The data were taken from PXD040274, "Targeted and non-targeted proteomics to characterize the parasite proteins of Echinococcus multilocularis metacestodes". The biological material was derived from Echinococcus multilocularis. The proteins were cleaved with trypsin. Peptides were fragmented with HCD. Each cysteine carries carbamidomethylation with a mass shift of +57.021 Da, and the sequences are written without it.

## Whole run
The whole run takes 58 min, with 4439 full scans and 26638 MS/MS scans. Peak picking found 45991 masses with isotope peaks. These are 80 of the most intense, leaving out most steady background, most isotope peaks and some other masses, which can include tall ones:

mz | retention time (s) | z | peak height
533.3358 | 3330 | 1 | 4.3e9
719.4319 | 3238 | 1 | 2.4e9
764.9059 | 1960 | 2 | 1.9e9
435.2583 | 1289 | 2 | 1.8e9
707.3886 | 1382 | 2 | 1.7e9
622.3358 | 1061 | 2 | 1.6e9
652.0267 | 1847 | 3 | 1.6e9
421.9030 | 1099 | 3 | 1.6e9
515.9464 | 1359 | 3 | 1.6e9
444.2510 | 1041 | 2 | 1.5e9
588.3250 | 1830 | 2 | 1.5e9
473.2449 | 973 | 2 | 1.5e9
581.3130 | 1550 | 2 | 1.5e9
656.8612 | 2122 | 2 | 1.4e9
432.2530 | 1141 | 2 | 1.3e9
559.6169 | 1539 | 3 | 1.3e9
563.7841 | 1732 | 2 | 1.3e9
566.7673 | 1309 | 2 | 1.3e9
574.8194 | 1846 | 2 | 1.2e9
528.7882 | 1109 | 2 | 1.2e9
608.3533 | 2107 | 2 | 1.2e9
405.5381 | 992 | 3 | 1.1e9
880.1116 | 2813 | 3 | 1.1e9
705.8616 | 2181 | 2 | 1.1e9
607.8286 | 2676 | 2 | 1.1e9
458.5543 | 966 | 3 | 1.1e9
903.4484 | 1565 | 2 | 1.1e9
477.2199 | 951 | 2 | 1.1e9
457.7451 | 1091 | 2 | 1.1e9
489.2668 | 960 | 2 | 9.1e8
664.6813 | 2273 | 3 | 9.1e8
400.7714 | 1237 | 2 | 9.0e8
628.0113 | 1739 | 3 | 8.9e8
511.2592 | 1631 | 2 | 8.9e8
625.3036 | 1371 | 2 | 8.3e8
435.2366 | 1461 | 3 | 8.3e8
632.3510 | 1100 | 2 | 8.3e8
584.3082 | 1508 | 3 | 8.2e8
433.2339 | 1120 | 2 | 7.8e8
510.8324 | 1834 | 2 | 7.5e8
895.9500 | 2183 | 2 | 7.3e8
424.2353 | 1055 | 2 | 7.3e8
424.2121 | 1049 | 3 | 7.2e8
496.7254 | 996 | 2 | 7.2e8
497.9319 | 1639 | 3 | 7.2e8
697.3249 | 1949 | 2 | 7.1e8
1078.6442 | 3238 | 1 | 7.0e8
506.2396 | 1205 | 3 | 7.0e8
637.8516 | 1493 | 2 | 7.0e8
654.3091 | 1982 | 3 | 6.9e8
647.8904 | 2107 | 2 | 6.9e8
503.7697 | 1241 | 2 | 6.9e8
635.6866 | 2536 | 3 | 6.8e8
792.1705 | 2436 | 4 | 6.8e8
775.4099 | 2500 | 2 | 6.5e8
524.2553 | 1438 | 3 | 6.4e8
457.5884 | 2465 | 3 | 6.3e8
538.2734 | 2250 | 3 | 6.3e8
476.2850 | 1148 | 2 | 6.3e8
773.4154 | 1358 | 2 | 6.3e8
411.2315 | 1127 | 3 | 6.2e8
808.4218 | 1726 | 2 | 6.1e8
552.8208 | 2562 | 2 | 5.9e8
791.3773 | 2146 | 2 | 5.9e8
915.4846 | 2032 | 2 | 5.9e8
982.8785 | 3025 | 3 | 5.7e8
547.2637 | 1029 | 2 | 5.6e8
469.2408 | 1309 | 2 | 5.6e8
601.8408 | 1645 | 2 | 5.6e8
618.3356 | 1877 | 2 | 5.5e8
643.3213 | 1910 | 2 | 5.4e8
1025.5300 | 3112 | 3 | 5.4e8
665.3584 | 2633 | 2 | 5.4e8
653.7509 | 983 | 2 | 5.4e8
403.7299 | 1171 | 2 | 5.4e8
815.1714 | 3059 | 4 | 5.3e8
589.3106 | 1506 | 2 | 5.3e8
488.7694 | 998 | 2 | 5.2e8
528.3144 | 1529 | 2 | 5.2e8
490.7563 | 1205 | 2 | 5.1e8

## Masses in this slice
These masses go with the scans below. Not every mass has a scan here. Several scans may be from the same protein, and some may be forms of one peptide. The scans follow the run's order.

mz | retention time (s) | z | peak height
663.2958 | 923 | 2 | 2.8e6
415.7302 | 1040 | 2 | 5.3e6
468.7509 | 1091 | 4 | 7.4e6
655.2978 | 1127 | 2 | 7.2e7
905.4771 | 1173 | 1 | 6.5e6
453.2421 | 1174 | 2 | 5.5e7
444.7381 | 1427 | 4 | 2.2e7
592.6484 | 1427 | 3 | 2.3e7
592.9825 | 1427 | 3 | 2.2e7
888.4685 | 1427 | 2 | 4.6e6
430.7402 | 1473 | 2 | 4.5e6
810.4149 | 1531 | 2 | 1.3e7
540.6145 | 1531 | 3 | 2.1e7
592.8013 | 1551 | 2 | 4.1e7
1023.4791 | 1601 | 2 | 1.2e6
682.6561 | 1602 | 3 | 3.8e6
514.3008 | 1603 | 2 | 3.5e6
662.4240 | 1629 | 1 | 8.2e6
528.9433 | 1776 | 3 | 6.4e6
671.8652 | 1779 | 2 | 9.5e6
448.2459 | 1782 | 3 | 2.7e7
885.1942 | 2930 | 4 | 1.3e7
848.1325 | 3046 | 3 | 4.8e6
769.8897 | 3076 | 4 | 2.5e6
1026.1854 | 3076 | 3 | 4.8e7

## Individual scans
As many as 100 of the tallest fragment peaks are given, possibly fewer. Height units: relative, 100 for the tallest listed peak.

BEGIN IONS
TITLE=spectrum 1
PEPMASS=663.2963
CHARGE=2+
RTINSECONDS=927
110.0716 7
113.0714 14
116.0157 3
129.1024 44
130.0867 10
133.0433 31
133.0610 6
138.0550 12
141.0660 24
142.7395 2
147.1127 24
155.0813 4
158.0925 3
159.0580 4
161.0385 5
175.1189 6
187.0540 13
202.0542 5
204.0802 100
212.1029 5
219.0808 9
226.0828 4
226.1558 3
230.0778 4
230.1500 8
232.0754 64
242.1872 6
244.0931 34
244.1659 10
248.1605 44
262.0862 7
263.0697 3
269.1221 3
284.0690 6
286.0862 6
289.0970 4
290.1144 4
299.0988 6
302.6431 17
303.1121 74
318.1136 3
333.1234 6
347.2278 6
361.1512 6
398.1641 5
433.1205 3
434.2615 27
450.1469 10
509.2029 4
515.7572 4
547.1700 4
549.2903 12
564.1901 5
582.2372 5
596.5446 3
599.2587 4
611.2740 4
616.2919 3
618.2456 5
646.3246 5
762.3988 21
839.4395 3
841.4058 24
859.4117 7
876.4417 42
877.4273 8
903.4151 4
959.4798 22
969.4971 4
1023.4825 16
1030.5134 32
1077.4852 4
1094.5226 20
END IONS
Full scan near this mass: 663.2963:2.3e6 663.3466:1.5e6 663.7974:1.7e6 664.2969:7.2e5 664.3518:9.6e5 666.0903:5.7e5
Peak labels:
a2: 204.0802
b3: 303.1121
b2: 232.0754
y1-H2O: 129.1024
y2: 248.1605
y8: 876.4417
y10-CH4SO: 1030.5134
a1: 133.0433
y4: 434.2615
y1: 147.1127
y9-CH4SO: 959.4798
y7: 762.3988
y10: 1094.5226
y9: 1023.4825
y5: 549.2903
b4: 450.1469
y1-NH3: 130.0867
AM(ox) internal: 219.0808
y2-H2O: 230.1500
M(ox)N internal: 262.0862
y8-NH3: 859.4117
y3: 347.2278
AM(ox)N internal: 333.1234
M(ox)NV internal: 361.1512
b5: 564.1901
b6-CH4SO: 599.2587
y10-NH3: 1077.4852
AAM(ox) internal: 290.1144
ND internal: 230.0778
Suggested sequence: CAAM(ox)NVNDSVTK (very high)

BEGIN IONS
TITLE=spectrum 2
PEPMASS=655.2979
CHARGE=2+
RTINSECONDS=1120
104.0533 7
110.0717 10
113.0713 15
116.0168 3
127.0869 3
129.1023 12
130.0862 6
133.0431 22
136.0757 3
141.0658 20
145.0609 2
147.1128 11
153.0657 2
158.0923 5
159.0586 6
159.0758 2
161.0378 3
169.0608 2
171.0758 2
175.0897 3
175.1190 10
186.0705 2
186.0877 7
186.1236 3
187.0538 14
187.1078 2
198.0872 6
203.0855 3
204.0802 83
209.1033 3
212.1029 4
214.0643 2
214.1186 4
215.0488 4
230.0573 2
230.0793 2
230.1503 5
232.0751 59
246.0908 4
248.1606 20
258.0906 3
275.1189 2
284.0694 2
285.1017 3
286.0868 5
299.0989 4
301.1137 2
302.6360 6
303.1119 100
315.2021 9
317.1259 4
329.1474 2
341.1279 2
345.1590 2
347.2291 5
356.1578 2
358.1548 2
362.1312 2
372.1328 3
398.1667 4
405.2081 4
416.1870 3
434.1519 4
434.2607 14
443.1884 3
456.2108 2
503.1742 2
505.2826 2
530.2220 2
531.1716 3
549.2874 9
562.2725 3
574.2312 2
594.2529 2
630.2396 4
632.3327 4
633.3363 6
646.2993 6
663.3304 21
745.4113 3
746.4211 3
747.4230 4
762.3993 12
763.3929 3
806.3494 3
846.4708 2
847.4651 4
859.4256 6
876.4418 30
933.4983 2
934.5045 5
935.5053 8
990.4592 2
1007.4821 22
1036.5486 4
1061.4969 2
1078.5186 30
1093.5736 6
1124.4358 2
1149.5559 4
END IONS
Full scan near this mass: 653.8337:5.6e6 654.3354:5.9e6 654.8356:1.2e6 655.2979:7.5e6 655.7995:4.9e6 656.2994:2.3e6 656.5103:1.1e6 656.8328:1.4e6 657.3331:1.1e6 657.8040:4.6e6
Against scan 1, the neutral mass is about 16.00 Da lighter. The peaks in common include that scan's b3, y1, y2, y3, y4, y5, y7 and y8. Moved by the same mass: scan 1's b4 to 434.1519, y9 to 1007.4821, y10 to 1078.5186.
Peak labels:
b3: 303.1119
a2: 204.0802
b2: 232.0751
y10: 1078.5186
y8: 876.4418
a1: 133.0431
y9: 1007.4821
y6: 663.3304
y2: 248.1606
y4: 434.2607
y1-H2O: 129.1023
y7: 762.3993
y1: 147.1128
y5: 549.2874
immonium M: 104.0533
y1-NH3: 130.0862
y2-H2O: 230.1503
y3: 347.2291
NV internal: 214.1186
MN internal: 246.0908
b6-NH3: 630.2396
b4: 434.1519
AMN internal: 317.1259
y11: 1149.5559
NV-CO internal: 186.1236
b3-H2O: 285.1017
AM-CO internal: 175.0897
NVND internal: 443.1884
b5-NH3: 531.1716
AM internal: 203.0855
y9-NH3: 990.4592
SV internal: 187.1078
MNV internal: 345.1590
y10-NH3: 1061.4969
a3: 275.1189
ND internal: 230.0793
VND internal: 329.1474
b2-H2O: 214.0643
Suggested sequence: CAAMNVNDSVTK (very high)
Probable co-eluting peptide: GSAGTSTIQVTER, charge 2, m/z 653.83; its peaks: b2 145.0609, y1 175.1190, y3 405.2081, y5 632.3327, y7 846.4708, y8 933.4983

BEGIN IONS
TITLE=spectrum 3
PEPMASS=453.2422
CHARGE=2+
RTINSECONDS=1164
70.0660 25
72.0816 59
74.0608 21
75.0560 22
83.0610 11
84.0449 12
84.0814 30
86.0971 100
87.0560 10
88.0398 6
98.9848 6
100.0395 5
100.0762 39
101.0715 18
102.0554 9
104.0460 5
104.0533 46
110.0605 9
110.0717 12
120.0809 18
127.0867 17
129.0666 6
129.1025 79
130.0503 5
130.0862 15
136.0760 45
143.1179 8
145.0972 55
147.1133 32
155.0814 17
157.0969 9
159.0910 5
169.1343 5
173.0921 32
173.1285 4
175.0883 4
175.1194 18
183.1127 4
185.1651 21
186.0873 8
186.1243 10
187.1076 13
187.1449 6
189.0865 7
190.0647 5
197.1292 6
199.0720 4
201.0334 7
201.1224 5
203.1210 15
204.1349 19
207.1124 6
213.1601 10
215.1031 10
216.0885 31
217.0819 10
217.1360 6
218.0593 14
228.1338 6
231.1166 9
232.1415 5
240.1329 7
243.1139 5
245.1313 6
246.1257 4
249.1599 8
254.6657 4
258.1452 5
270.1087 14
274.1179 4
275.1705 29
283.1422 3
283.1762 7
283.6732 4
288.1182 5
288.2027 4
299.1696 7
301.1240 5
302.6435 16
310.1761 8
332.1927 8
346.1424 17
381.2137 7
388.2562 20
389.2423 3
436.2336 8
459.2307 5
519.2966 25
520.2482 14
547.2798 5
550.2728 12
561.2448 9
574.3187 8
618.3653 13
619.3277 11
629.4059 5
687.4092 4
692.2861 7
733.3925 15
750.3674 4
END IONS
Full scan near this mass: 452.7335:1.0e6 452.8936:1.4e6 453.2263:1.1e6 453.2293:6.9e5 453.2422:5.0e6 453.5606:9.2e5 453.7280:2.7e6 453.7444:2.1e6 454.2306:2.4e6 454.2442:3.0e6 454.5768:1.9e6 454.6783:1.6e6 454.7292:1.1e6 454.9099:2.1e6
Peak labels:
immonium L/I: 86.0971
y1-H2O: 129.1025
immonium V: 72.0816
a2: 145.0972
immonium M: 104.0533
y1: 147.1133
b2: 173.0921
immonium K-NH3: 84.0814
y3: 275.1705
y5: 519.2966
immonium T: 74.0608
y4: 388.2562
y2: 204.1349
DVM internal: 346.1424
b2-H2O: 155.0814
y7: 733.3925
y1-NH3: 130.0862
b3-H2O: 270.1087
y6: 618.3653
y2-NH3: 187.1076
y2-H2O: 186.1243
immonium D: 88.0398
b3: 288.1182
DVML internal: 459.2307
y3-NH3: 258.1452
Suggested sequence: ATDVMLAGK (very high)

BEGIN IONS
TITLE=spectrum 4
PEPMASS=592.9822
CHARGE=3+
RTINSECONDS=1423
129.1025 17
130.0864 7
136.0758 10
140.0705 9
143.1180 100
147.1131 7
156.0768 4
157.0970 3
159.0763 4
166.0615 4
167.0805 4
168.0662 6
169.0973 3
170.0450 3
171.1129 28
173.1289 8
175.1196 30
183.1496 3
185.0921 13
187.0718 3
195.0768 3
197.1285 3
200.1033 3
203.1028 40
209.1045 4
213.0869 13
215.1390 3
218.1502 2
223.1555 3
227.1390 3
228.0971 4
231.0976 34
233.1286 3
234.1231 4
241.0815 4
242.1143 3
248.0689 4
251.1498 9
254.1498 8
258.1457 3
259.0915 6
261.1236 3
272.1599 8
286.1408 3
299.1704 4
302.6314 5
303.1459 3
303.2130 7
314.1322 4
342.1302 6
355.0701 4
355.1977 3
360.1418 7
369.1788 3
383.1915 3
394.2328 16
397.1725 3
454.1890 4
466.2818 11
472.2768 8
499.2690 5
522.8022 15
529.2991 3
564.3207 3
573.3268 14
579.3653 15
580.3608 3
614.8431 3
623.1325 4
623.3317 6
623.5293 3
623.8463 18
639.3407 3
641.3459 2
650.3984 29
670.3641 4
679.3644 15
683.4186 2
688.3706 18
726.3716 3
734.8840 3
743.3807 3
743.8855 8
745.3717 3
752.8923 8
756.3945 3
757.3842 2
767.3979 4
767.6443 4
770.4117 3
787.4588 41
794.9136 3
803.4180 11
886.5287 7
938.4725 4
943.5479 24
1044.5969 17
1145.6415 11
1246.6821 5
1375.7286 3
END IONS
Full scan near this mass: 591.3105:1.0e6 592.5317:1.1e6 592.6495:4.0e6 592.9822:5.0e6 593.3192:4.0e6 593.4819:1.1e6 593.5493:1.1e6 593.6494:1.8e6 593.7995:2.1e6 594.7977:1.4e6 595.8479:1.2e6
Peak labels:
a2: 143.1180
y6: 787.4588
TT internal: 203.1028
TE internal: 231.0976
y1: 175.1196
y5: 650.3984
b2: 171.1129
y8: 943.5479
y12++: 688.3706
y11++: 623.8463
y9: 1044.5969
GV-CO internal: 129.1025
y6++: 394.2328
y12-H2O++: 679.3644
y9++: 522.8022
y4: 579.3653
y10++: 573.3268
TE-H2O internal: 213.0869
TT-H2O internal: 185.0921
y14++: 803.4180
y10: 1145.6415
y3: 466.2818
immonium Y: 136.0758
b3-H2O: 254.1498
y8++: 472.2768
y13-H2O++: 743.8855
y13++: 752.8923
b3: 272.1599
y7: 886.5287
y2: 303.2130
TEE internal: 360.1418
TEE-H2O internal: 342.1302
EE internal: 259.0915
y11: 1246.6821
TG internal: 159.0763
EE-H2O internal: 241.0815
HA internal: 209.1045
TGV internal: 258.1457
GV internal: 157.0970
IT-H2O internal: 197.1285
y10-H2O++: 564.3207
b4-H2O: 383.1915
y11-H2O++: 614.8431
y12: 1375.7286
y14-NH3++: 794.9136
IT internal: 215.1390
Suggested sequence: GITEETTTGVHALYKR at M+1 (very high)

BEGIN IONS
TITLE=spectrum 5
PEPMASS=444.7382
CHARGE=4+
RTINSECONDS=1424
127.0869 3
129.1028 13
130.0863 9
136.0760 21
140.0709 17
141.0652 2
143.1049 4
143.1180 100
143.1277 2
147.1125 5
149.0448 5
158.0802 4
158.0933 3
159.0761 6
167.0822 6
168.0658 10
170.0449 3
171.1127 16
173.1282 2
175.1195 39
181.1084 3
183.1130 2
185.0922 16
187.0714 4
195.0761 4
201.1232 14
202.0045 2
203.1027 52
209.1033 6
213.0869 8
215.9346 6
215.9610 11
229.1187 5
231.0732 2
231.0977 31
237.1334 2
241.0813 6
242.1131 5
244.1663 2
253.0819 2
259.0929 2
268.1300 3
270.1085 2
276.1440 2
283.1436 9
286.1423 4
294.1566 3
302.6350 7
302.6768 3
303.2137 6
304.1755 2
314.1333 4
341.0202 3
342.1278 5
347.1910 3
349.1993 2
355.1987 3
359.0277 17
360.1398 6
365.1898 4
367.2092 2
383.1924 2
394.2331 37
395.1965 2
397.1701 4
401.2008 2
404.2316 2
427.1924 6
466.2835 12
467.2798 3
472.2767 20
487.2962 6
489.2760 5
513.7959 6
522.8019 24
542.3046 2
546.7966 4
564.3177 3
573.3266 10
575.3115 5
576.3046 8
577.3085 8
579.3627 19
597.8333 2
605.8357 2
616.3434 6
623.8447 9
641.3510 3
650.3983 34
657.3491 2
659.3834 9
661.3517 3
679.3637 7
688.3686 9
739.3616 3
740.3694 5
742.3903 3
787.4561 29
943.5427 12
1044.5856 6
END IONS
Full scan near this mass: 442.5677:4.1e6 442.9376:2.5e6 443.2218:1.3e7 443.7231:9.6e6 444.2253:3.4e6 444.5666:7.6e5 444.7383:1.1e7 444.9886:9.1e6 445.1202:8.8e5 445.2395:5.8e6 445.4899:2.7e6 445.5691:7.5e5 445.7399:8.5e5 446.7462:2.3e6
Peak labels:
a2: 143.1180
TT internal: 203.1027
y1: 175.1195
y6++: 394.2331
y5: 650.3983
TE internal: 231.0977
y6: 787.4561
y9++: 522.8019
immonium Y: 136.0760
y8++: 472.2767
y4: 579.3627
b2: 171.1127
TT-H2O internal: 185.0922
y8: 943.5427
y3: 466.2835
y10++: 573.3266
y11++: 623.8447
y12++: 688.3686
TE-H2O internal: 213.0869
y12-H2O++: 679.3637
TEE internal: 360.1398
y2: 303.2137
y9-H2O++: 513.7959
EE-H2O internal: 241.0813
HA internal: 209.1033
TG internal: 159.0761
y9: 1044.5856
TEE-H2O internal: 342.1278
GVHA internal: 365.1898
y10-H2O++: 564.3177
GVH internal: 294.1566
HA-CO internal: 181.1084
y1-NH3: 158.0933
b4-H2O: 383.1924
EE internal: 259.0929
TG-H2O internal: 141.0652
b4: 401.2008
a3: 244.1663
VH internal: 237.1334
Suggested sequence: GITEETTTGVHALYKR (very high)

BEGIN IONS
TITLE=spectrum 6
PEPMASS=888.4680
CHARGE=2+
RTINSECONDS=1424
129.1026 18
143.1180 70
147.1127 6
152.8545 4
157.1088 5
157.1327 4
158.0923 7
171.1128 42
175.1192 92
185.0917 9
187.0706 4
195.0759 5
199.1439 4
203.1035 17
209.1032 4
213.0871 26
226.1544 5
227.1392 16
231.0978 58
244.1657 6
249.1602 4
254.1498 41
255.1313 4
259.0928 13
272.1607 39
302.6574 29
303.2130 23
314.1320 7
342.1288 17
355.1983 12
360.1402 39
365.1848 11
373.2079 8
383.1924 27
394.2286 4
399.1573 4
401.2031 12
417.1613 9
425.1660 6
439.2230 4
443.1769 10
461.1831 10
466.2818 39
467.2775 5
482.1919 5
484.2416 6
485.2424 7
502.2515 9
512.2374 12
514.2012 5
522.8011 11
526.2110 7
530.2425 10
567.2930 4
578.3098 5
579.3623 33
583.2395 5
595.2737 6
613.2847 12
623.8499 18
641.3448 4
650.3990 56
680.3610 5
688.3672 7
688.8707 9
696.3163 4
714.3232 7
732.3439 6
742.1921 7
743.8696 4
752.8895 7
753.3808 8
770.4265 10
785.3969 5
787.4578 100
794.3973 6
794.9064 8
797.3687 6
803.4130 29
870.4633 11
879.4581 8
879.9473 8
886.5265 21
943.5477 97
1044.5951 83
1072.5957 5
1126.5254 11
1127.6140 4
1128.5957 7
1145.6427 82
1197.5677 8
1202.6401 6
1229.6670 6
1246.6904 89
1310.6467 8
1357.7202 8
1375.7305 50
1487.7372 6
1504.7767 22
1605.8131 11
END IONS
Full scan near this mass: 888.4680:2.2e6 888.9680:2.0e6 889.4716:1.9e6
Same neutral mass as scan 5, in a different charge state and at about the same time. The peaks in common include scan 5's y4, y5, y6, y8, y9, y9++, y11++ and y12++.
Peak labels:
y6: 787.4578
y8: 943.5477
y1: 175.1192
y11: 1246.6904
y9: 1044.5951
y10: 1145.6427
a2: 143.1180
TE internal: 231.0978
y5: 650.3990
y12: 1375.7305
b2: 171.1128
b3-H2O: 254.1498
b3: 272.1607
TEE internal: 360.1402
y3: 466.2818
y4: 579.3623
y14++: 803.4130
b4-H2O: 383.1924
TE-H2O internal: 213.0871
y2: 303.2130
y13: 1504.7767
y7: 886.5265
y11++: 623.8499
TT internal: 203.1035
TEE-H2O internal: 342.1288
EE internal: 259.0928
b5-H2O: 512.2374
b6-H2O: 613.2847
b4: 401.2031
y9++: 522.8011
b11: 1126.5254
y14: 1605.8131
b5: 530.2425
y6-NH3: 770.4265
a5: 502.2515
TT-H2O internal: 185.0917
y12++ isotope: 688.8707
prec-H2O++: 879.4581
y12-H2O: 1357.7202
a4: 373.2079
b13: 1310.6467
prec-NH3++: 879.9473
y14-NH3++: 794.9064
b12: 1197.5677
b7-H2O: 714.3232
y1-NH3: 158.0923
y12++: 688.3672
y13++: 752.8895
y11-NH3: 1229.6670
b7: 732.3439
y13-NH3: 1487.7372
a3: 244.1657
y1-H2O: 157.1088
HA internal: 209.1032
Suggested sequence: GITEETTTGVHALYKR (very high)

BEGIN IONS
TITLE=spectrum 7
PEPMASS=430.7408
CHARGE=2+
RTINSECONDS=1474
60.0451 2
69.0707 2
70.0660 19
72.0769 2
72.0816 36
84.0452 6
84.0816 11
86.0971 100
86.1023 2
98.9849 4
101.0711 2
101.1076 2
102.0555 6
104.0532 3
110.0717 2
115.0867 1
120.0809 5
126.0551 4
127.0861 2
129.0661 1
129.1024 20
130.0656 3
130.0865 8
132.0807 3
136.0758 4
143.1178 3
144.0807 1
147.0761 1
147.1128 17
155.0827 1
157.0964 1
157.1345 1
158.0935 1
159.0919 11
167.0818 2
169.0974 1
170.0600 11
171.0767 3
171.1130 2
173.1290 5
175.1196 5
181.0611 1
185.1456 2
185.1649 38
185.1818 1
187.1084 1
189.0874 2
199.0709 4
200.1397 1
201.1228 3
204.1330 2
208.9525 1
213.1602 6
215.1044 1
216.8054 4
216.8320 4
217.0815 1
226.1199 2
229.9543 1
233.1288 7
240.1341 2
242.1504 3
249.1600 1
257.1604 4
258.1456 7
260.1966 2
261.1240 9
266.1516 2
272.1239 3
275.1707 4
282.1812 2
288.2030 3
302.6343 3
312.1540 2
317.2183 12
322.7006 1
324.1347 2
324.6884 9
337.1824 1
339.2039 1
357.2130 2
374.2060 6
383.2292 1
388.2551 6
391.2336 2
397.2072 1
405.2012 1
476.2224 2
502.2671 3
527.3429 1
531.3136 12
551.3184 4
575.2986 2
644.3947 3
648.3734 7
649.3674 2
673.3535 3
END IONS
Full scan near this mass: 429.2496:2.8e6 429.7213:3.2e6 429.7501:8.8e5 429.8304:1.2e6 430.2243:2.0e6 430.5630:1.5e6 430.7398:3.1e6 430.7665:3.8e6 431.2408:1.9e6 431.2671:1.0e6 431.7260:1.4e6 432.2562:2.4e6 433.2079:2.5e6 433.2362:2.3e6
Peak labels:
immonium L/I: 86.0971
immonium V: 72.0816
y1-H2O: 129.1024
y1: 147.1128
y3: 317.2183
y5: 531.3136
immonium K-NH3: 84.0816
y1-NH3: 130.0865
immonium E-H2O: 84.0452
a1: 102.0555
b2-H2O: 199.0709
y6: 644.3947
VDG internal: 272.1239
y2: 260.1966
a2: 189.0874
y7-H2O++: 357.2130
immonium K: 101.1076
immonium S: 60.0451
b3-H2O: 312.1540
b2: 217.0815
y6++: 322.7006
Suggested sequence: ESLVDGLK (high)

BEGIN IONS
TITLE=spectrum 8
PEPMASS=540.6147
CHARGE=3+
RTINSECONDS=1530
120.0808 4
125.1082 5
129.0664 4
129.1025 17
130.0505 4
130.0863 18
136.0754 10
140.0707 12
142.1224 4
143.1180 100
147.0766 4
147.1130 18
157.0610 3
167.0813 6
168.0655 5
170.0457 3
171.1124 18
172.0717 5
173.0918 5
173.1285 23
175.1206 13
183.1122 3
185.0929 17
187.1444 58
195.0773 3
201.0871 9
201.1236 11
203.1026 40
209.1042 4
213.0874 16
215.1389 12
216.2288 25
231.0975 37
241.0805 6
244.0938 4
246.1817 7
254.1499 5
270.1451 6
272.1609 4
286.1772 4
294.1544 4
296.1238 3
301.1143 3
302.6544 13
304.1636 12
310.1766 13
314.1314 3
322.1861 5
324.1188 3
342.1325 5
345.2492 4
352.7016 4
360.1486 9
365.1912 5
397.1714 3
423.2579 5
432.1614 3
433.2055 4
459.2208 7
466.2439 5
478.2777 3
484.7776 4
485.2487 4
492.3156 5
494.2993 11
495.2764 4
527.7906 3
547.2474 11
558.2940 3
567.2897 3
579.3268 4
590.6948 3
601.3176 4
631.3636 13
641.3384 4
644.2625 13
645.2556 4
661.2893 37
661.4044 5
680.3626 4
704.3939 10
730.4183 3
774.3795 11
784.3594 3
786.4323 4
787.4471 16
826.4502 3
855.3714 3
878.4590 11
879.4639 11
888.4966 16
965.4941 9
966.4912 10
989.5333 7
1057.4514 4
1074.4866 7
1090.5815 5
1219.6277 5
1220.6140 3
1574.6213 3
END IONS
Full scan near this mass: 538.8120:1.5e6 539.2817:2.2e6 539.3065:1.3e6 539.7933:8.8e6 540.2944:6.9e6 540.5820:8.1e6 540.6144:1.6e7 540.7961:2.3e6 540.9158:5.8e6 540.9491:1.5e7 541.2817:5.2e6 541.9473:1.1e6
Against scan 6, this peptide measures about 156.10 Da lighter. Shared peaks include that scan's b2 and b3. Shifted by that mass: that scan's y2 to 147.1130 (y1 here), y3 to 310.1766 (y2 here), y4 to 423.2579 (y3 here), y5 to 494.2993 (y4 here), y6 to 631.3636 (y5 here).
Peak labels:
a2: 143.1180
y1-NH3: 130.0863
y1: 147.1130
b2: 171.1124
y1-H2O: 129.1025
y7: 787.4471
y8: 888.4966
y5: 631.3636
y2: 310.1766
y4: 494.2993
immonium Y: 136.0754
y9: 989.5333
y3: 423.2579
GVHA internal: 365.1912
y11: 1219.6277
b3-H2O: 254.1499
y10: 1090.5815
HAL internal: 322.1861
y9++: 495.2764
GVH internal: 294.1544
HALY internal: 485.2487
y2-NH3++: 147.0766
y11-H2O++: 601.3176
b3: 272.1609
y6: 730.4183
Suggested sequence: GITEETTTGVHALYK (very high)
Probable co-eluting peptide: LSSSPDFVVK, charge 2, m/z 539.79; its peaks: b2 201.1236, y2 246.1817, y3 345.2492, y4 492.3156, y6 704.3939, y8 878.4590, y9 965.4941

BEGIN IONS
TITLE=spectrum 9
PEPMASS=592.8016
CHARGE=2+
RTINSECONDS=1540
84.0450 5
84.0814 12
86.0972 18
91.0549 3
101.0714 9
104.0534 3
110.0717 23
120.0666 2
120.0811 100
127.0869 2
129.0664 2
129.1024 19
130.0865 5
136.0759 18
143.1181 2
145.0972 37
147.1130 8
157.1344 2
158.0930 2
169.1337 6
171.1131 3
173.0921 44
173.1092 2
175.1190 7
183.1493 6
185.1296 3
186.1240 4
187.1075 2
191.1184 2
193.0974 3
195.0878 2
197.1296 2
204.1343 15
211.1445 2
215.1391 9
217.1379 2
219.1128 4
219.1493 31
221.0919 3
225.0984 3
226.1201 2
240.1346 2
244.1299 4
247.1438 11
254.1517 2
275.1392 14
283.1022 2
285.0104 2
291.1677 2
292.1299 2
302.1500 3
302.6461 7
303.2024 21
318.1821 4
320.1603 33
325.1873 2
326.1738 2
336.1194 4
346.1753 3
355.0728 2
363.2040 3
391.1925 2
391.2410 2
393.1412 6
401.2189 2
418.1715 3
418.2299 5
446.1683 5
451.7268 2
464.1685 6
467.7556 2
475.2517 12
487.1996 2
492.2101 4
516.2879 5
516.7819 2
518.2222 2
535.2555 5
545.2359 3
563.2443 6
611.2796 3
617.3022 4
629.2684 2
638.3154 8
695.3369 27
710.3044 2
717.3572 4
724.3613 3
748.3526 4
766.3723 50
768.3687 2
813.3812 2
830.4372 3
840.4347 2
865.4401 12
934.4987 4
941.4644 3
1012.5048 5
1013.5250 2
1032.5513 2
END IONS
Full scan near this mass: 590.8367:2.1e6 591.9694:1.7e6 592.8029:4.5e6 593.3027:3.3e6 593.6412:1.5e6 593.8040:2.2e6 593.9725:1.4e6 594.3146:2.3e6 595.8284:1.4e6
Peak labels:
immonium F: 120.0811
y8: 766.3723
b2: 173.0921
a2: 145.0972
b3: 320.1603
FV-CO internal: 219.1493
y7: 695.3369
y3: 303.2024
y1-H2O: 129.1024
immonium Y: 136.0759
y2: 204.1343
y5: 475.2517
immonium K-NH3: 84.0814
y9: 865.4401
FV internal: 247.1438
AG-CO internal: 101.0714
y1: 147.1130
y6: 638.3154
GYGD internal: 393.1412
y4: 418.2299
y1-NH3: 130.0865
y10: 1012.5048
YGD internal: 336.1194
y2-H2O: 186.1240
AFV internal: 318.1821
AF internal: 219.1128
VA internal: 171.1131
GY-CO internal: 193.0974
GY internal: 221.0919
b3-H2O: 302.1500
VA-CO internal: 143.1181
b4-H2O: 401.2189
AG internal: 129.0664
AF-CO internal: 191.1184
AGY internal: 292.1299
y2-NH3: 187.1075
Suggested sequence: TAFVAGYGDVGK (very high)

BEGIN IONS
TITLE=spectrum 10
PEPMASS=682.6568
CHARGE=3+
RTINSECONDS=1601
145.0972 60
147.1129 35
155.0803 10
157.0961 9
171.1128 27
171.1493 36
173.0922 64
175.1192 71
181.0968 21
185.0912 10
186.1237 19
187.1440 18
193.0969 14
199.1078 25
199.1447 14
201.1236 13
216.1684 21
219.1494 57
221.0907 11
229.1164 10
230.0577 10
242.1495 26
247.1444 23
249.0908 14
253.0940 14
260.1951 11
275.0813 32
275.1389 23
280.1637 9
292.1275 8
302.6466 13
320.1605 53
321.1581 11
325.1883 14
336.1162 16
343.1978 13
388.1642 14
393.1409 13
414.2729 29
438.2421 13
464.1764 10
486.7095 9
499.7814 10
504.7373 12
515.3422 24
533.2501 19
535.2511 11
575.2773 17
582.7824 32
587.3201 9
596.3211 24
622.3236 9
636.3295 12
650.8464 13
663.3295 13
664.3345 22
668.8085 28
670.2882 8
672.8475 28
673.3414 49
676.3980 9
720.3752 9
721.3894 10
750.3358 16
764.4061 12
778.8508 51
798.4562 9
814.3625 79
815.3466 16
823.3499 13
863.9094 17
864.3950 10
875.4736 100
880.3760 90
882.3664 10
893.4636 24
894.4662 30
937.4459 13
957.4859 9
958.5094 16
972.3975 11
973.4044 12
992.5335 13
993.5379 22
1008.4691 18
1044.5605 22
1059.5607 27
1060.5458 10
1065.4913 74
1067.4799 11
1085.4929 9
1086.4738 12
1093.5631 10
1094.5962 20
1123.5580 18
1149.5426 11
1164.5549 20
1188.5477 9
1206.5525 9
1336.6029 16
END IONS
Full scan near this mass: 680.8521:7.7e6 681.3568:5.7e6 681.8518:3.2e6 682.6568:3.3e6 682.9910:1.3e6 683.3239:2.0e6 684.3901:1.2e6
Relative to scan 9, the neutral mass is about 861.36 Da heavier. The peaks in common include that scan's b2 and b3. Moved by the same mass: scan 9's y1 to 1008.4691 (y8 here), y2 to 1065.4913 (y9 here), y3 to 1164.5549 (y10 here), y5 to 1336.6029 (y12 here).
Peak labels:
y7: 880.3760
y15++: 814.3625
y9: 1065.4913
y1: 175.1192
b2: 173.0922
a2: 145.0972
b3: 320.1605
y14++: 778.8508
y10++: 582.7824
y12++: 668.8085
y10: 1164.5549
y9++: 533.2501
y8: 1008.4691
y16++: 863.9094
b12-NH3++: 575.2773
y13++: 750.3358
YGD internal: 336.1162
y12: 1336.6029
y17++: 937.4459
y5: 663.3295
GYGD internal: 393.1409
y6: 823.3499
y8++: 504.7373
b12-NH3: 1149.5426
b9-H2O: 864.3950
b2-H2O: 155.0803
AGY internal: 292.1275
Suggested sequence: TAFVAGYGDVGKGCCQSLR (very high)

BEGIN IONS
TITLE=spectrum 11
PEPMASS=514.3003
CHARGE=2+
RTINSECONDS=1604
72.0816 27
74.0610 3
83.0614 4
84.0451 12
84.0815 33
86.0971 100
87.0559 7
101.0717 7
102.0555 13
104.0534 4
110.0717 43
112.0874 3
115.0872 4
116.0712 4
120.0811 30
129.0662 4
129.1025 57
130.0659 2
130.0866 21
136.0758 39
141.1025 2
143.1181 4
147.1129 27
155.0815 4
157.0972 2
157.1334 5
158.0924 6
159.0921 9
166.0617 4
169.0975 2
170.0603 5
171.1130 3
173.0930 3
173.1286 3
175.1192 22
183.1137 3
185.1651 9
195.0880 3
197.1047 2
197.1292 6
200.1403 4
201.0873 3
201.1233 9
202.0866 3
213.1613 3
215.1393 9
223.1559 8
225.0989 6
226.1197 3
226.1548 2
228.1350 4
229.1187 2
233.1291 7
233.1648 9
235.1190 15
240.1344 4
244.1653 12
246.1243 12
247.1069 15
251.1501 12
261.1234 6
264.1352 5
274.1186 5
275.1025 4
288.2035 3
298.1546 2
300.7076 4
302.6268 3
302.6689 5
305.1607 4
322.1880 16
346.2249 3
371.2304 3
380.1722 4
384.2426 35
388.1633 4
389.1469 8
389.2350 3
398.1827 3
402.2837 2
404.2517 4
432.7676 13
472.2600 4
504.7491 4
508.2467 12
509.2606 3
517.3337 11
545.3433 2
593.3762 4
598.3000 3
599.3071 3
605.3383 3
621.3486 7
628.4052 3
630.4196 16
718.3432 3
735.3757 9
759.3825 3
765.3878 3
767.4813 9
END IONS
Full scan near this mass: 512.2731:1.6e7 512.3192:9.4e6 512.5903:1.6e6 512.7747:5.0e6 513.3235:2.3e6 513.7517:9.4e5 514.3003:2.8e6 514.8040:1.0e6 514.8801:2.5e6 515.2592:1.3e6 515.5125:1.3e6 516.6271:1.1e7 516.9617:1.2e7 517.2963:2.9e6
Peak labels:
immonium L/I: 86.0971
y1-H2O: 129.1025
immonium H: 110.0717
immonium Y: 136.0758
y7++: 384.2426
immonium K-NH3: 84.0815
y1: 147.1129
y1-NH3: 130.0866
y6: 630.4196
y8++: 432.7676
y5: 517.3337
y7: 767.4813
a2: 233.1291
b2: 261.1234
y4: 404.2517
b3-H2O: 380.1722
b3: 398.1827
LLSG internal: 371.2304
PHLLSG internal: 605.3383
Suggested sequence: YPHLLSGIK (very high)

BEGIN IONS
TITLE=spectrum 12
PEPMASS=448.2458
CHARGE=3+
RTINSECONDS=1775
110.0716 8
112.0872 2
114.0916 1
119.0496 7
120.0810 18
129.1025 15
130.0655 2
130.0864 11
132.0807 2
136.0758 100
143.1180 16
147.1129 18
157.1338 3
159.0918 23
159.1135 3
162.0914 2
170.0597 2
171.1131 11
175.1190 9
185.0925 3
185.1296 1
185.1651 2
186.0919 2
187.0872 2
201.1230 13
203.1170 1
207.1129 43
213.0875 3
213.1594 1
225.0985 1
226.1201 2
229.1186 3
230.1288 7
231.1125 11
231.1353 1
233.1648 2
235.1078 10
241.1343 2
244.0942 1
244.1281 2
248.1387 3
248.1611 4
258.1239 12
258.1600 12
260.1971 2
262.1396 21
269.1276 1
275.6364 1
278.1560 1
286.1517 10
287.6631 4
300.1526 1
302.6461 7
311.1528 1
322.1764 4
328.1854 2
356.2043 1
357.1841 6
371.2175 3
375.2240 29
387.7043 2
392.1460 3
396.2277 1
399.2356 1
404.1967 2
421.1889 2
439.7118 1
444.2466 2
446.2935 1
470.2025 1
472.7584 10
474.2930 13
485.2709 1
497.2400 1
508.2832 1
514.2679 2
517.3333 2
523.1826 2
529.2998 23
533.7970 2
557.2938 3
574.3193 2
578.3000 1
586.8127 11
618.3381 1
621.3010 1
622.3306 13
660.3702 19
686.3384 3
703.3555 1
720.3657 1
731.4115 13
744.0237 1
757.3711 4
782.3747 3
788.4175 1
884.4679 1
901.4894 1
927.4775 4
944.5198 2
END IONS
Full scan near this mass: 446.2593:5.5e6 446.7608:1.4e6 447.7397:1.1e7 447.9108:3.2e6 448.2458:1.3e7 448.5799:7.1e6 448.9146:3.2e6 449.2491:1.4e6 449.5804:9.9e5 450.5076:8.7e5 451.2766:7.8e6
Peak labels:
y9++: 529.2998
immonium W: 159.0918
a2: 143.1180
y11++: 622.3306
y10++: 586.8127
b2: 171.1131
y8++: 472.7584
y1: 175.1190
y4++: 287.6631
y6-NH3: 757.3711
y8-NH3: 927.4775
y3-NH3: 371.2175
y5-NH3: 686.3384
y4-NH3: 557.2938
y4: 574.3193
y7++: 444.2466
immonium R-NH3: 112.0872
y6++: 387.7043
y10-NH3++: 578.3000
Suggested sequence: VADIGLAEWGRR (very high)

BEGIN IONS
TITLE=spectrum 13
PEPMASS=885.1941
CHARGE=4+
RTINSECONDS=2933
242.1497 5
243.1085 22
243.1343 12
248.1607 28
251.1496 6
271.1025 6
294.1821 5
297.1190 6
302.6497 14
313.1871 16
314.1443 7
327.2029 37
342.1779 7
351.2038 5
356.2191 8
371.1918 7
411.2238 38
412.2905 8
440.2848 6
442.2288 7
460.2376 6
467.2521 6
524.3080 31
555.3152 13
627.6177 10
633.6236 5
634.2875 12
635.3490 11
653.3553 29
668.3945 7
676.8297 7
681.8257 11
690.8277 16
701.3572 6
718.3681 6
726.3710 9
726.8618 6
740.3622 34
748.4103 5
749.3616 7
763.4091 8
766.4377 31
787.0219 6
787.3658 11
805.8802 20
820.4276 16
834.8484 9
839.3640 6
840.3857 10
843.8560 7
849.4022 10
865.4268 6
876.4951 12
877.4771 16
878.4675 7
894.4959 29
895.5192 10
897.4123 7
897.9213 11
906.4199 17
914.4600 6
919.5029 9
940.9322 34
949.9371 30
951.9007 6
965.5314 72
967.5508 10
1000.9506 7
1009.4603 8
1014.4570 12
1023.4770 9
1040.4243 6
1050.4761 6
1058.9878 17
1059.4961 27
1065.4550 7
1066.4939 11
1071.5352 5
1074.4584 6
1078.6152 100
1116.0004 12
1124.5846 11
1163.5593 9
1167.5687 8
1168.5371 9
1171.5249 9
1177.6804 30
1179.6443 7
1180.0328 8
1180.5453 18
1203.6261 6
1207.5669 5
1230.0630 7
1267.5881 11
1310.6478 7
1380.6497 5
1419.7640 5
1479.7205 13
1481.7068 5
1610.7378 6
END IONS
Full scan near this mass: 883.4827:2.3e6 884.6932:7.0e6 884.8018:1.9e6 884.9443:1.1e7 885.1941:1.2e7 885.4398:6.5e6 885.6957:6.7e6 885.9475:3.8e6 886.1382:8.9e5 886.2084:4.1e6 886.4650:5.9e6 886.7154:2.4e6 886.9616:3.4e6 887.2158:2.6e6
Peak labels:
y9: 1078.6152
y8: 965.5314
y3: 411.2238
b3: 327.2029
b18-H2O++: 940.9322
b14++: 740.3622
y6: 766.4377
y4: 524.3080
y10: 1177.6804
b18++: 949.9371
y7: 894.4959
y5: 653.3553
y2: 248.1607
b20++ isotope: 1059.4961
NQ internal: 243.1085
b15++: 805.8802
b17++: 906.4199
b20++: 1058.9878
LAQ internal: 313.1871
b13++: 690.8277
y7-NH3: 877.4771
b14: 1479.7205
IE internal: 243.1343
b19-H2O++: 1014.4570
b21++: 1116.0004
y7-H2O: 876.4951
y5-H2O: 635.3490
b17-NH3++: 897.9213
b13-H2O++: 681.8257
b16++: 849.4022
b16-H2O++: 840.3857
b22-NH3++: 1171.5249
b19++: 1023.4770
b22++: 1180.0328
a4: 412.2905
IEL internal: 356.2191
AQIE internal: 442.2288
ANQ internal: 314.1443
QIE internal: 371.1918
b17-H2O++: 897.4123
NQV internal: 342.1779
b4: 440.2848
b15: 1610.7378
b20-NH3++: 1050.4761
b8: 865.4268
b22+++: 787.0219
b13: 1380.6497
y12: 1419.7640
b18+++: 633.6236
QI internal: 242.1497
Suggested sequence: LVNLGCAHGHSSFVMSNSFANQVLAQIELYTK at M+2 (high)

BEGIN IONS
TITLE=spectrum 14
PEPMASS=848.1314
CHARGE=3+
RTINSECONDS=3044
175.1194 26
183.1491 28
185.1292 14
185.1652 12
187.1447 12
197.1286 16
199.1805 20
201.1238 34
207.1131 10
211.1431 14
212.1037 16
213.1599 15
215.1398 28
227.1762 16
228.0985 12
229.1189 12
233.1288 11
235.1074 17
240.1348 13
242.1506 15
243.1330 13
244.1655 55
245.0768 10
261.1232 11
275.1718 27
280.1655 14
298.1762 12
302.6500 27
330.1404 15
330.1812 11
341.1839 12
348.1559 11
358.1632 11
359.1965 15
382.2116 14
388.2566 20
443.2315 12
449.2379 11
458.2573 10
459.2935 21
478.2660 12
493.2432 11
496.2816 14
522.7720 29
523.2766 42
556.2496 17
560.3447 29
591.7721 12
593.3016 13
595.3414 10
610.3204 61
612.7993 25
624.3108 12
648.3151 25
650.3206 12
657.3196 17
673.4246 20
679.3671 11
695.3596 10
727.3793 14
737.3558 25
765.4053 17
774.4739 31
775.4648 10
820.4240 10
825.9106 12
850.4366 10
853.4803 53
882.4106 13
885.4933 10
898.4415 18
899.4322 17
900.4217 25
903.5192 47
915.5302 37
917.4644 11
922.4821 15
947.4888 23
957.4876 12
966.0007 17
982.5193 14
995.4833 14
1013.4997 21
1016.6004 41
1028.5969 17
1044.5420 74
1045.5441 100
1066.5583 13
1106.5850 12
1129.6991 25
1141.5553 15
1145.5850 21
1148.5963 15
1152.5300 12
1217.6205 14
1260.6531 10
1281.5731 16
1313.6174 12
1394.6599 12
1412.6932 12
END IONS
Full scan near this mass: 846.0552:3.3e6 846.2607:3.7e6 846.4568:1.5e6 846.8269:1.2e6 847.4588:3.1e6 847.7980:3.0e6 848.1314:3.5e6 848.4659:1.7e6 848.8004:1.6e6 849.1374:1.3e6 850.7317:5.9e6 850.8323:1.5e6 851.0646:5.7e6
Peak labels:
y9: 903.5192
y10: 1016.6004
b2: 201.1238
y8: 774.4739
y6: 560.3447
y3: 275.1718
b12-H2O++: 648.3151
b8: 900.4217
b11-H2O++: 612.7993
y11: 1129.6991
b9: 1013.4997
y5: 459.2935
y4: 388.2566
y7: 673.4246
b12++: 657.3196
ALG internal: 242.1506
b10: 1141.5553
b18-H2O++: 982.5193
b9-H2O: 995.4833
b8-H2O: 882.4106
b3-H2O: 240.1348
b12: 1313.6174
b6-H2O: 650.3206
b13: 1412.6932
y9-H2O: 885.4933
Suggested sequence: ISGCLHMTIQTAVLIETLTALGAK at M+1 (very high)

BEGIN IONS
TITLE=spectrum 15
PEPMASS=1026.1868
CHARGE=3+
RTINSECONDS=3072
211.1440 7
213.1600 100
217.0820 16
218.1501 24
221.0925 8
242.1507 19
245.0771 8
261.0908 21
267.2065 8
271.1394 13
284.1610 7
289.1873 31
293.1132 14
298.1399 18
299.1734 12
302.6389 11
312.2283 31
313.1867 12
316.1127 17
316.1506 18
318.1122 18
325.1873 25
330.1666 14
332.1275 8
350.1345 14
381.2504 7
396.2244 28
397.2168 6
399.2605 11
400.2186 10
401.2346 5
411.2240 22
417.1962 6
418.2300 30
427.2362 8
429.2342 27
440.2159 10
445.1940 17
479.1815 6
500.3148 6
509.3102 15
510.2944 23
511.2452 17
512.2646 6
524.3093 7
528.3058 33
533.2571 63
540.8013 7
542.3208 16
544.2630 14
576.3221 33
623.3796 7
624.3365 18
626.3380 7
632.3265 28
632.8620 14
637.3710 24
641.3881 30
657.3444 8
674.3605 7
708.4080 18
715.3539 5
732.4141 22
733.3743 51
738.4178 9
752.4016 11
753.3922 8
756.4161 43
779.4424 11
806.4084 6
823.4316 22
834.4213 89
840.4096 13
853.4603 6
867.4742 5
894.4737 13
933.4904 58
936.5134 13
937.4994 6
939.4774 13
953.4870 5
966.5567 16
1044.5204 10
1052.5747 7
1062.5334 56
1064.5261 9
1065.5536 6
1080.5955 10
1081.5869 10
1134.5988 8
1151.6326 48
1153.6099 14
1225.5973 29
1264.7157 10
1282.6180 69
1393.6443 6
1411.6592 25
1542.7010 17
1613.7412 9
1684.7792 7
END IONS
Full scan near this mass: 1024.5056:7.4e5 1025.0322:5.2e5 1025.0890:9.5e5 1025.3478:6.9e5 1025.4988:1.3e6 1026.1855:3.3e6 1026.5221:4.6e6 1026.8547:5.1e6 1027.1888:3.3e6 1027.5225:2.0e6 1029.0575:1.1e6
Peak labels:
b2: 213.1600
y8: 834.4213
y12: 1282.6180
y5: 533.2571
y9: 933.4904
y10: 1062.5334
y7: 733.3743
b11: 1151.6326
b7: 756.4161
b5: 528.3058
y3: 289.1873
b3: 312.2283
y4: 418.2300
b6: 641.3881
y11: 1225.5973
y6: 632.3265
PINA internal: 396.2244
LVSE internal: 429.2342
PIN internal: 325.1873
y13: 1411.6592
y2: 218.1501
PINALQ internal: 637.3710
b5-H2O: 510.2944
ME internal: 261.0908
LQ internal: 242.1507
VSE-H2O internal: 298.1399
MEG internal: 318.1122
VSE internal: 316.1506
SEID internal: 445.1940
DEA internal: 316.1127
y14: 1542.7010
SE internal: 217.0820
b9: 966.5567
PINAL internal: 509.3102
YE internal: 293.1132
SEI internal: 330.1666
EGY internal: 350.1345
QAA internal: 271.1394
ALQ internal: 313.1867
INA internal: 299.1734
b4: 399.2605
DPIN internal: 440.2159
b10: 1080.5955
y4-H2O: 400.2186
b12: 1264.7157
y10-H2O: 1044.5204
y15: 1613.7412
AME internal: 332.1275
GY internal: 221.0925
b11-NH3: 1134.5988
DE internal: 245.0771
b6-H2O: 623.3796
b4-H2O: 381.2504
PI internal: 211.1440
y16: 1684.7792
EGYE internal: 479.1815
y13-H2O: 1393.6443
TTVD internal: 417.1962
b8: 853.4603
Suggested sequence: VLVSEIDPINALQAAMEGYEVTTVDEAAK (very high)

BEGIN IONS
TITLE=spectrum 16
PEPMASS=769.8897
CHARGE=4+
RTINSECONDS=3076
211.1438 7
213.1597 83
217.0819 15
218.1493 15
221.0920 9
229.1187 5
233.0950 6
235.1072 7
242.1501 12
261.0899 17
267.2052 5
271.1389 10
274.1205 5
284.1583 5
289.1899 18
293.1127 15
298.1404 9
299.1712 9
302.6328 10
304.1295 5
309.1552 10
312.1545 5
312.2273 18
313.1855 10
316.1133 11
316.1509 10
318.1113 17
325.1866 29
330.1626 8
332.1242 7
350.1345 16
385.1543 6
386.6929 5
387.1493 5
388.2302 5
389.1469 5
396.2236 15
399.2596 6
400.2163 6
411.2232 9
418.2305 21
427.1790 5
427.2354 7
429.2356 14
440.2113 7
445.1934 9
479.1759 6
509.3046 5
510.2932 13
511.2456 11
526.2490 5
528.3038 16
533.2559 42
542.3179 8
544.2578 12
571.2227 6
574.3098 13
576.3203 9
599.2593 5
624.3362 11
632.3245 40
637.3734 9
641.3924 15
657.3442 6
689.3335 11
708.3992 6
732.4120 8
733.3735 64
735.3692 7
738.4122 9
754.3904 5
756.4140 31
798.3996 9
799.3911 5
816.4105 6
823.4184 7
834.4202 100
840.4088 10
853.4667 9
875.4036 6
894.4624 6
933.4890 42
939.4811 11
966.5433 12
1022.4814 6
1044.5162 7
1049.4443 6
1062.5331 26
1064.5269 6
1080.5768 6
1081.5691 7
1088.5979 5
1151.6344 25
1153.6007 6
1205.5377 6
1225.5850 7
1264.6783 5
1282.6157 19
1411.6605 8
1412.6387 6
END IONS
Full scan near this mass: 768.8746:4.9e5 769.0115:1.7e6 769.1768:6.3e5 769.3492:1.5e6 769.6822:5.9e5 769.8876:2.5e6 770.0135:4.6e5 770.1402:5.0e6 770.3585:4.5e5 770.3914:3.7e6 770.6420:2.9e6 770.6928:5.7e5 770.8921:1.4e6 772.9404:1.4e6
Same neutral mass as scan 15, in a different charge state and at about the same time. The peaks in common include scan 15's y6, y7, y8, y9, y10, y11, y12 and y13.
Peak labels:
y8: 834.4202
b2: 213.1597
y7: 733.3735
y5: 533.2559
y9: 933.4890
y6: 632.3245
b7: 756.4140
PIN internal: 325.1866
y10: 1062.5331
b11: 1151.6344
y4: 418.2305
y12: 1282.6157
y3: 289.1899
b3: 312.2273
ME internal: 261.0899
MEG internal: 318.1113
b5: 528.3038
EGY internal: 350.1345
b6: 641.3924
PINA internal: 396.2236
y2: 218.1493
YE internal: 293.1127
SE internal: 217.0819
LVSE internal: 429.2356
b5-H2O: 510.2932
LQ internal: 242.1501
b9: 966.5433
DEA internal: 316.1133
QAA internal: 271.1389
ALQ internal: 313.1855
VSE internal: 316.1509
SEID internal: 445.1934
b8: 853.4667
GY internal: 221.0920
INA internal: 299.1712
VSE-H2O internal: 298.1404
y13: 1411.6605
DPIN internal: 440.2113
y11: 1225.5850
y10-H2O: 1044.5162
PI internal: 211.1438
EGY-H2O internal: 332.1242
EGYE internal: 479.1759
y4-H2O: 400.2163
b4: 399.2596
y8-H2O: 816.4105
ME-CO internal: 233.0950
DEAA internal: 387.1493
ID internal: 229.1187
AMEG internal: 389.1469
PINAL internal: 509.3046
AAM internal: 274.1205
Suggested sequence: VLVSEIDPINALQAAMEGYEVTTVDEAAK (very high)

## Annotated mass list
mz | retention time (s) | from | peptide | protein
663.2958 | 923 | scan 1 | CAAM(ox)NVNDSVTK | Adenosylhomocysteinase (A0A087VXV3)
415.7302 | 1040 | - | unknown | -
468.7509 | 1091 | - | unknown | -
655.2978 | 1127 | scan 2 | CAAMNVNDSVTK | Adenosylhomocysteinase (A0A087VXV3)
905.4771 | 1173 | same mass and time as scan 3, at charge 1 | ATDVMLAGK | Adenosylhomocysteinase (A0A087VXV3)
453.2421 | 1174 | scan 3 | ATDVMLAGK | Adenosylhomocysteinase (A0A087VXV3)
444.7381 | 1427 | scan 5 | GITEETTTGVHALYKR | Adenosylhomocysteinase (A0A087VXV3)
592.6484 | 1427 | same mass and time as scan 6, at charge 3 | GITEETTTGVHALYKR | Adenosylhomocysteinase (A0A087VXV3)
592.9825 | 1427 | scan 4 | GITEETTTGVHALYKR at M+1 | Adenosylhomocysteinase (A0A087VXV3)
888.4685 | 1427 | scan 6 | GITEETTTGVHALYKR | Adenosylhomocysteinase (A0A087VXV3)
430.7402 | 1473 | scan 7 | ESLVDGLK | Adenosylhomocysteinase (A0A087VXV3)
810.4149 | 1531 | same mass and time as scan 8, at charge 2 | GITEETTTGVHALYK | Adenosylhomocysteinase (A0A087VXV3)
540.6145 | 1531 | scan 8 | GITEETTTGVHALYK | Adenosylhomocysteinase (A0A087VXV3)
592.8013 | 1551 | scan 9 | TAFVAGYGDVGK | Adenosylhomocysteinase (A0A087VXV3)
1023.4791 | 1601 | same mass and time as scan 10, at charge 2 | TAFVAGYGDVGKGCCQSLR | Adenosylhomocysteinase (A0A087VXV3)
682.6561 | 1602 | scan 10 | TAFVAGYGDVGKGCCQSLR | Adenosylhomocysteinase (A0A087VXV3)
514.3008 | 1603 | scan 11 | YPHLLSGIK | Adenosylhomocysteinase (A0A087VXV3)
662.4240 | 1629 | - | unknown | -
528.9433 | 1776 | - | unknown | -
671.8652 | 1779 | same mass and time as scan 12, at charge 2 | VADIGLAEWGRR | Adenosylhomocysteinase (A0A087VXV3)
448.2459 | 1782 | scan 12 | VADIGLAEWGRR | Adenosylhomocysteinase (A0A087VXV3)
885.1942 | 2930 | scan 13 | LVNLGCAHGHSSFVMSNSFANQVLAQIELYTK at M+2 | Adenosylhomocysteinase (A0A087VXV3)
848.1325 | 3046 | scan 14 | ISGCLHMTIQTAVLIETLTALGAK at M+1 | Adenosylhomocysteinase (A0A087VXV3)
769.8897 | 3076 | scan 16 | VLVSEIDPINALQAAMEGYEVTTVDEAAK | Adenosylhomocysteinase (A0A087VXV3)
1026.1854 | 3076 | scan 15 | VLVSEIDPINALQAAMEGYEVTTVDEAAK | Adenosylhomocysteinase (A0A087VXV3)

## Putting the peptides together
- Scans 1, 2, 3, 4, 5, 6, 7, 8, 9, 10, 11, 12, 13, 14, 15 and 16: 12 peptides of Adenosylhomocysteinase (EmuJ_000076900, A0A087VXV3). These scans cover residues 7-18, 48-71, 141-165, 173-184, 195-202, 204-231, 237-265 and 342-373 of its 438 residues.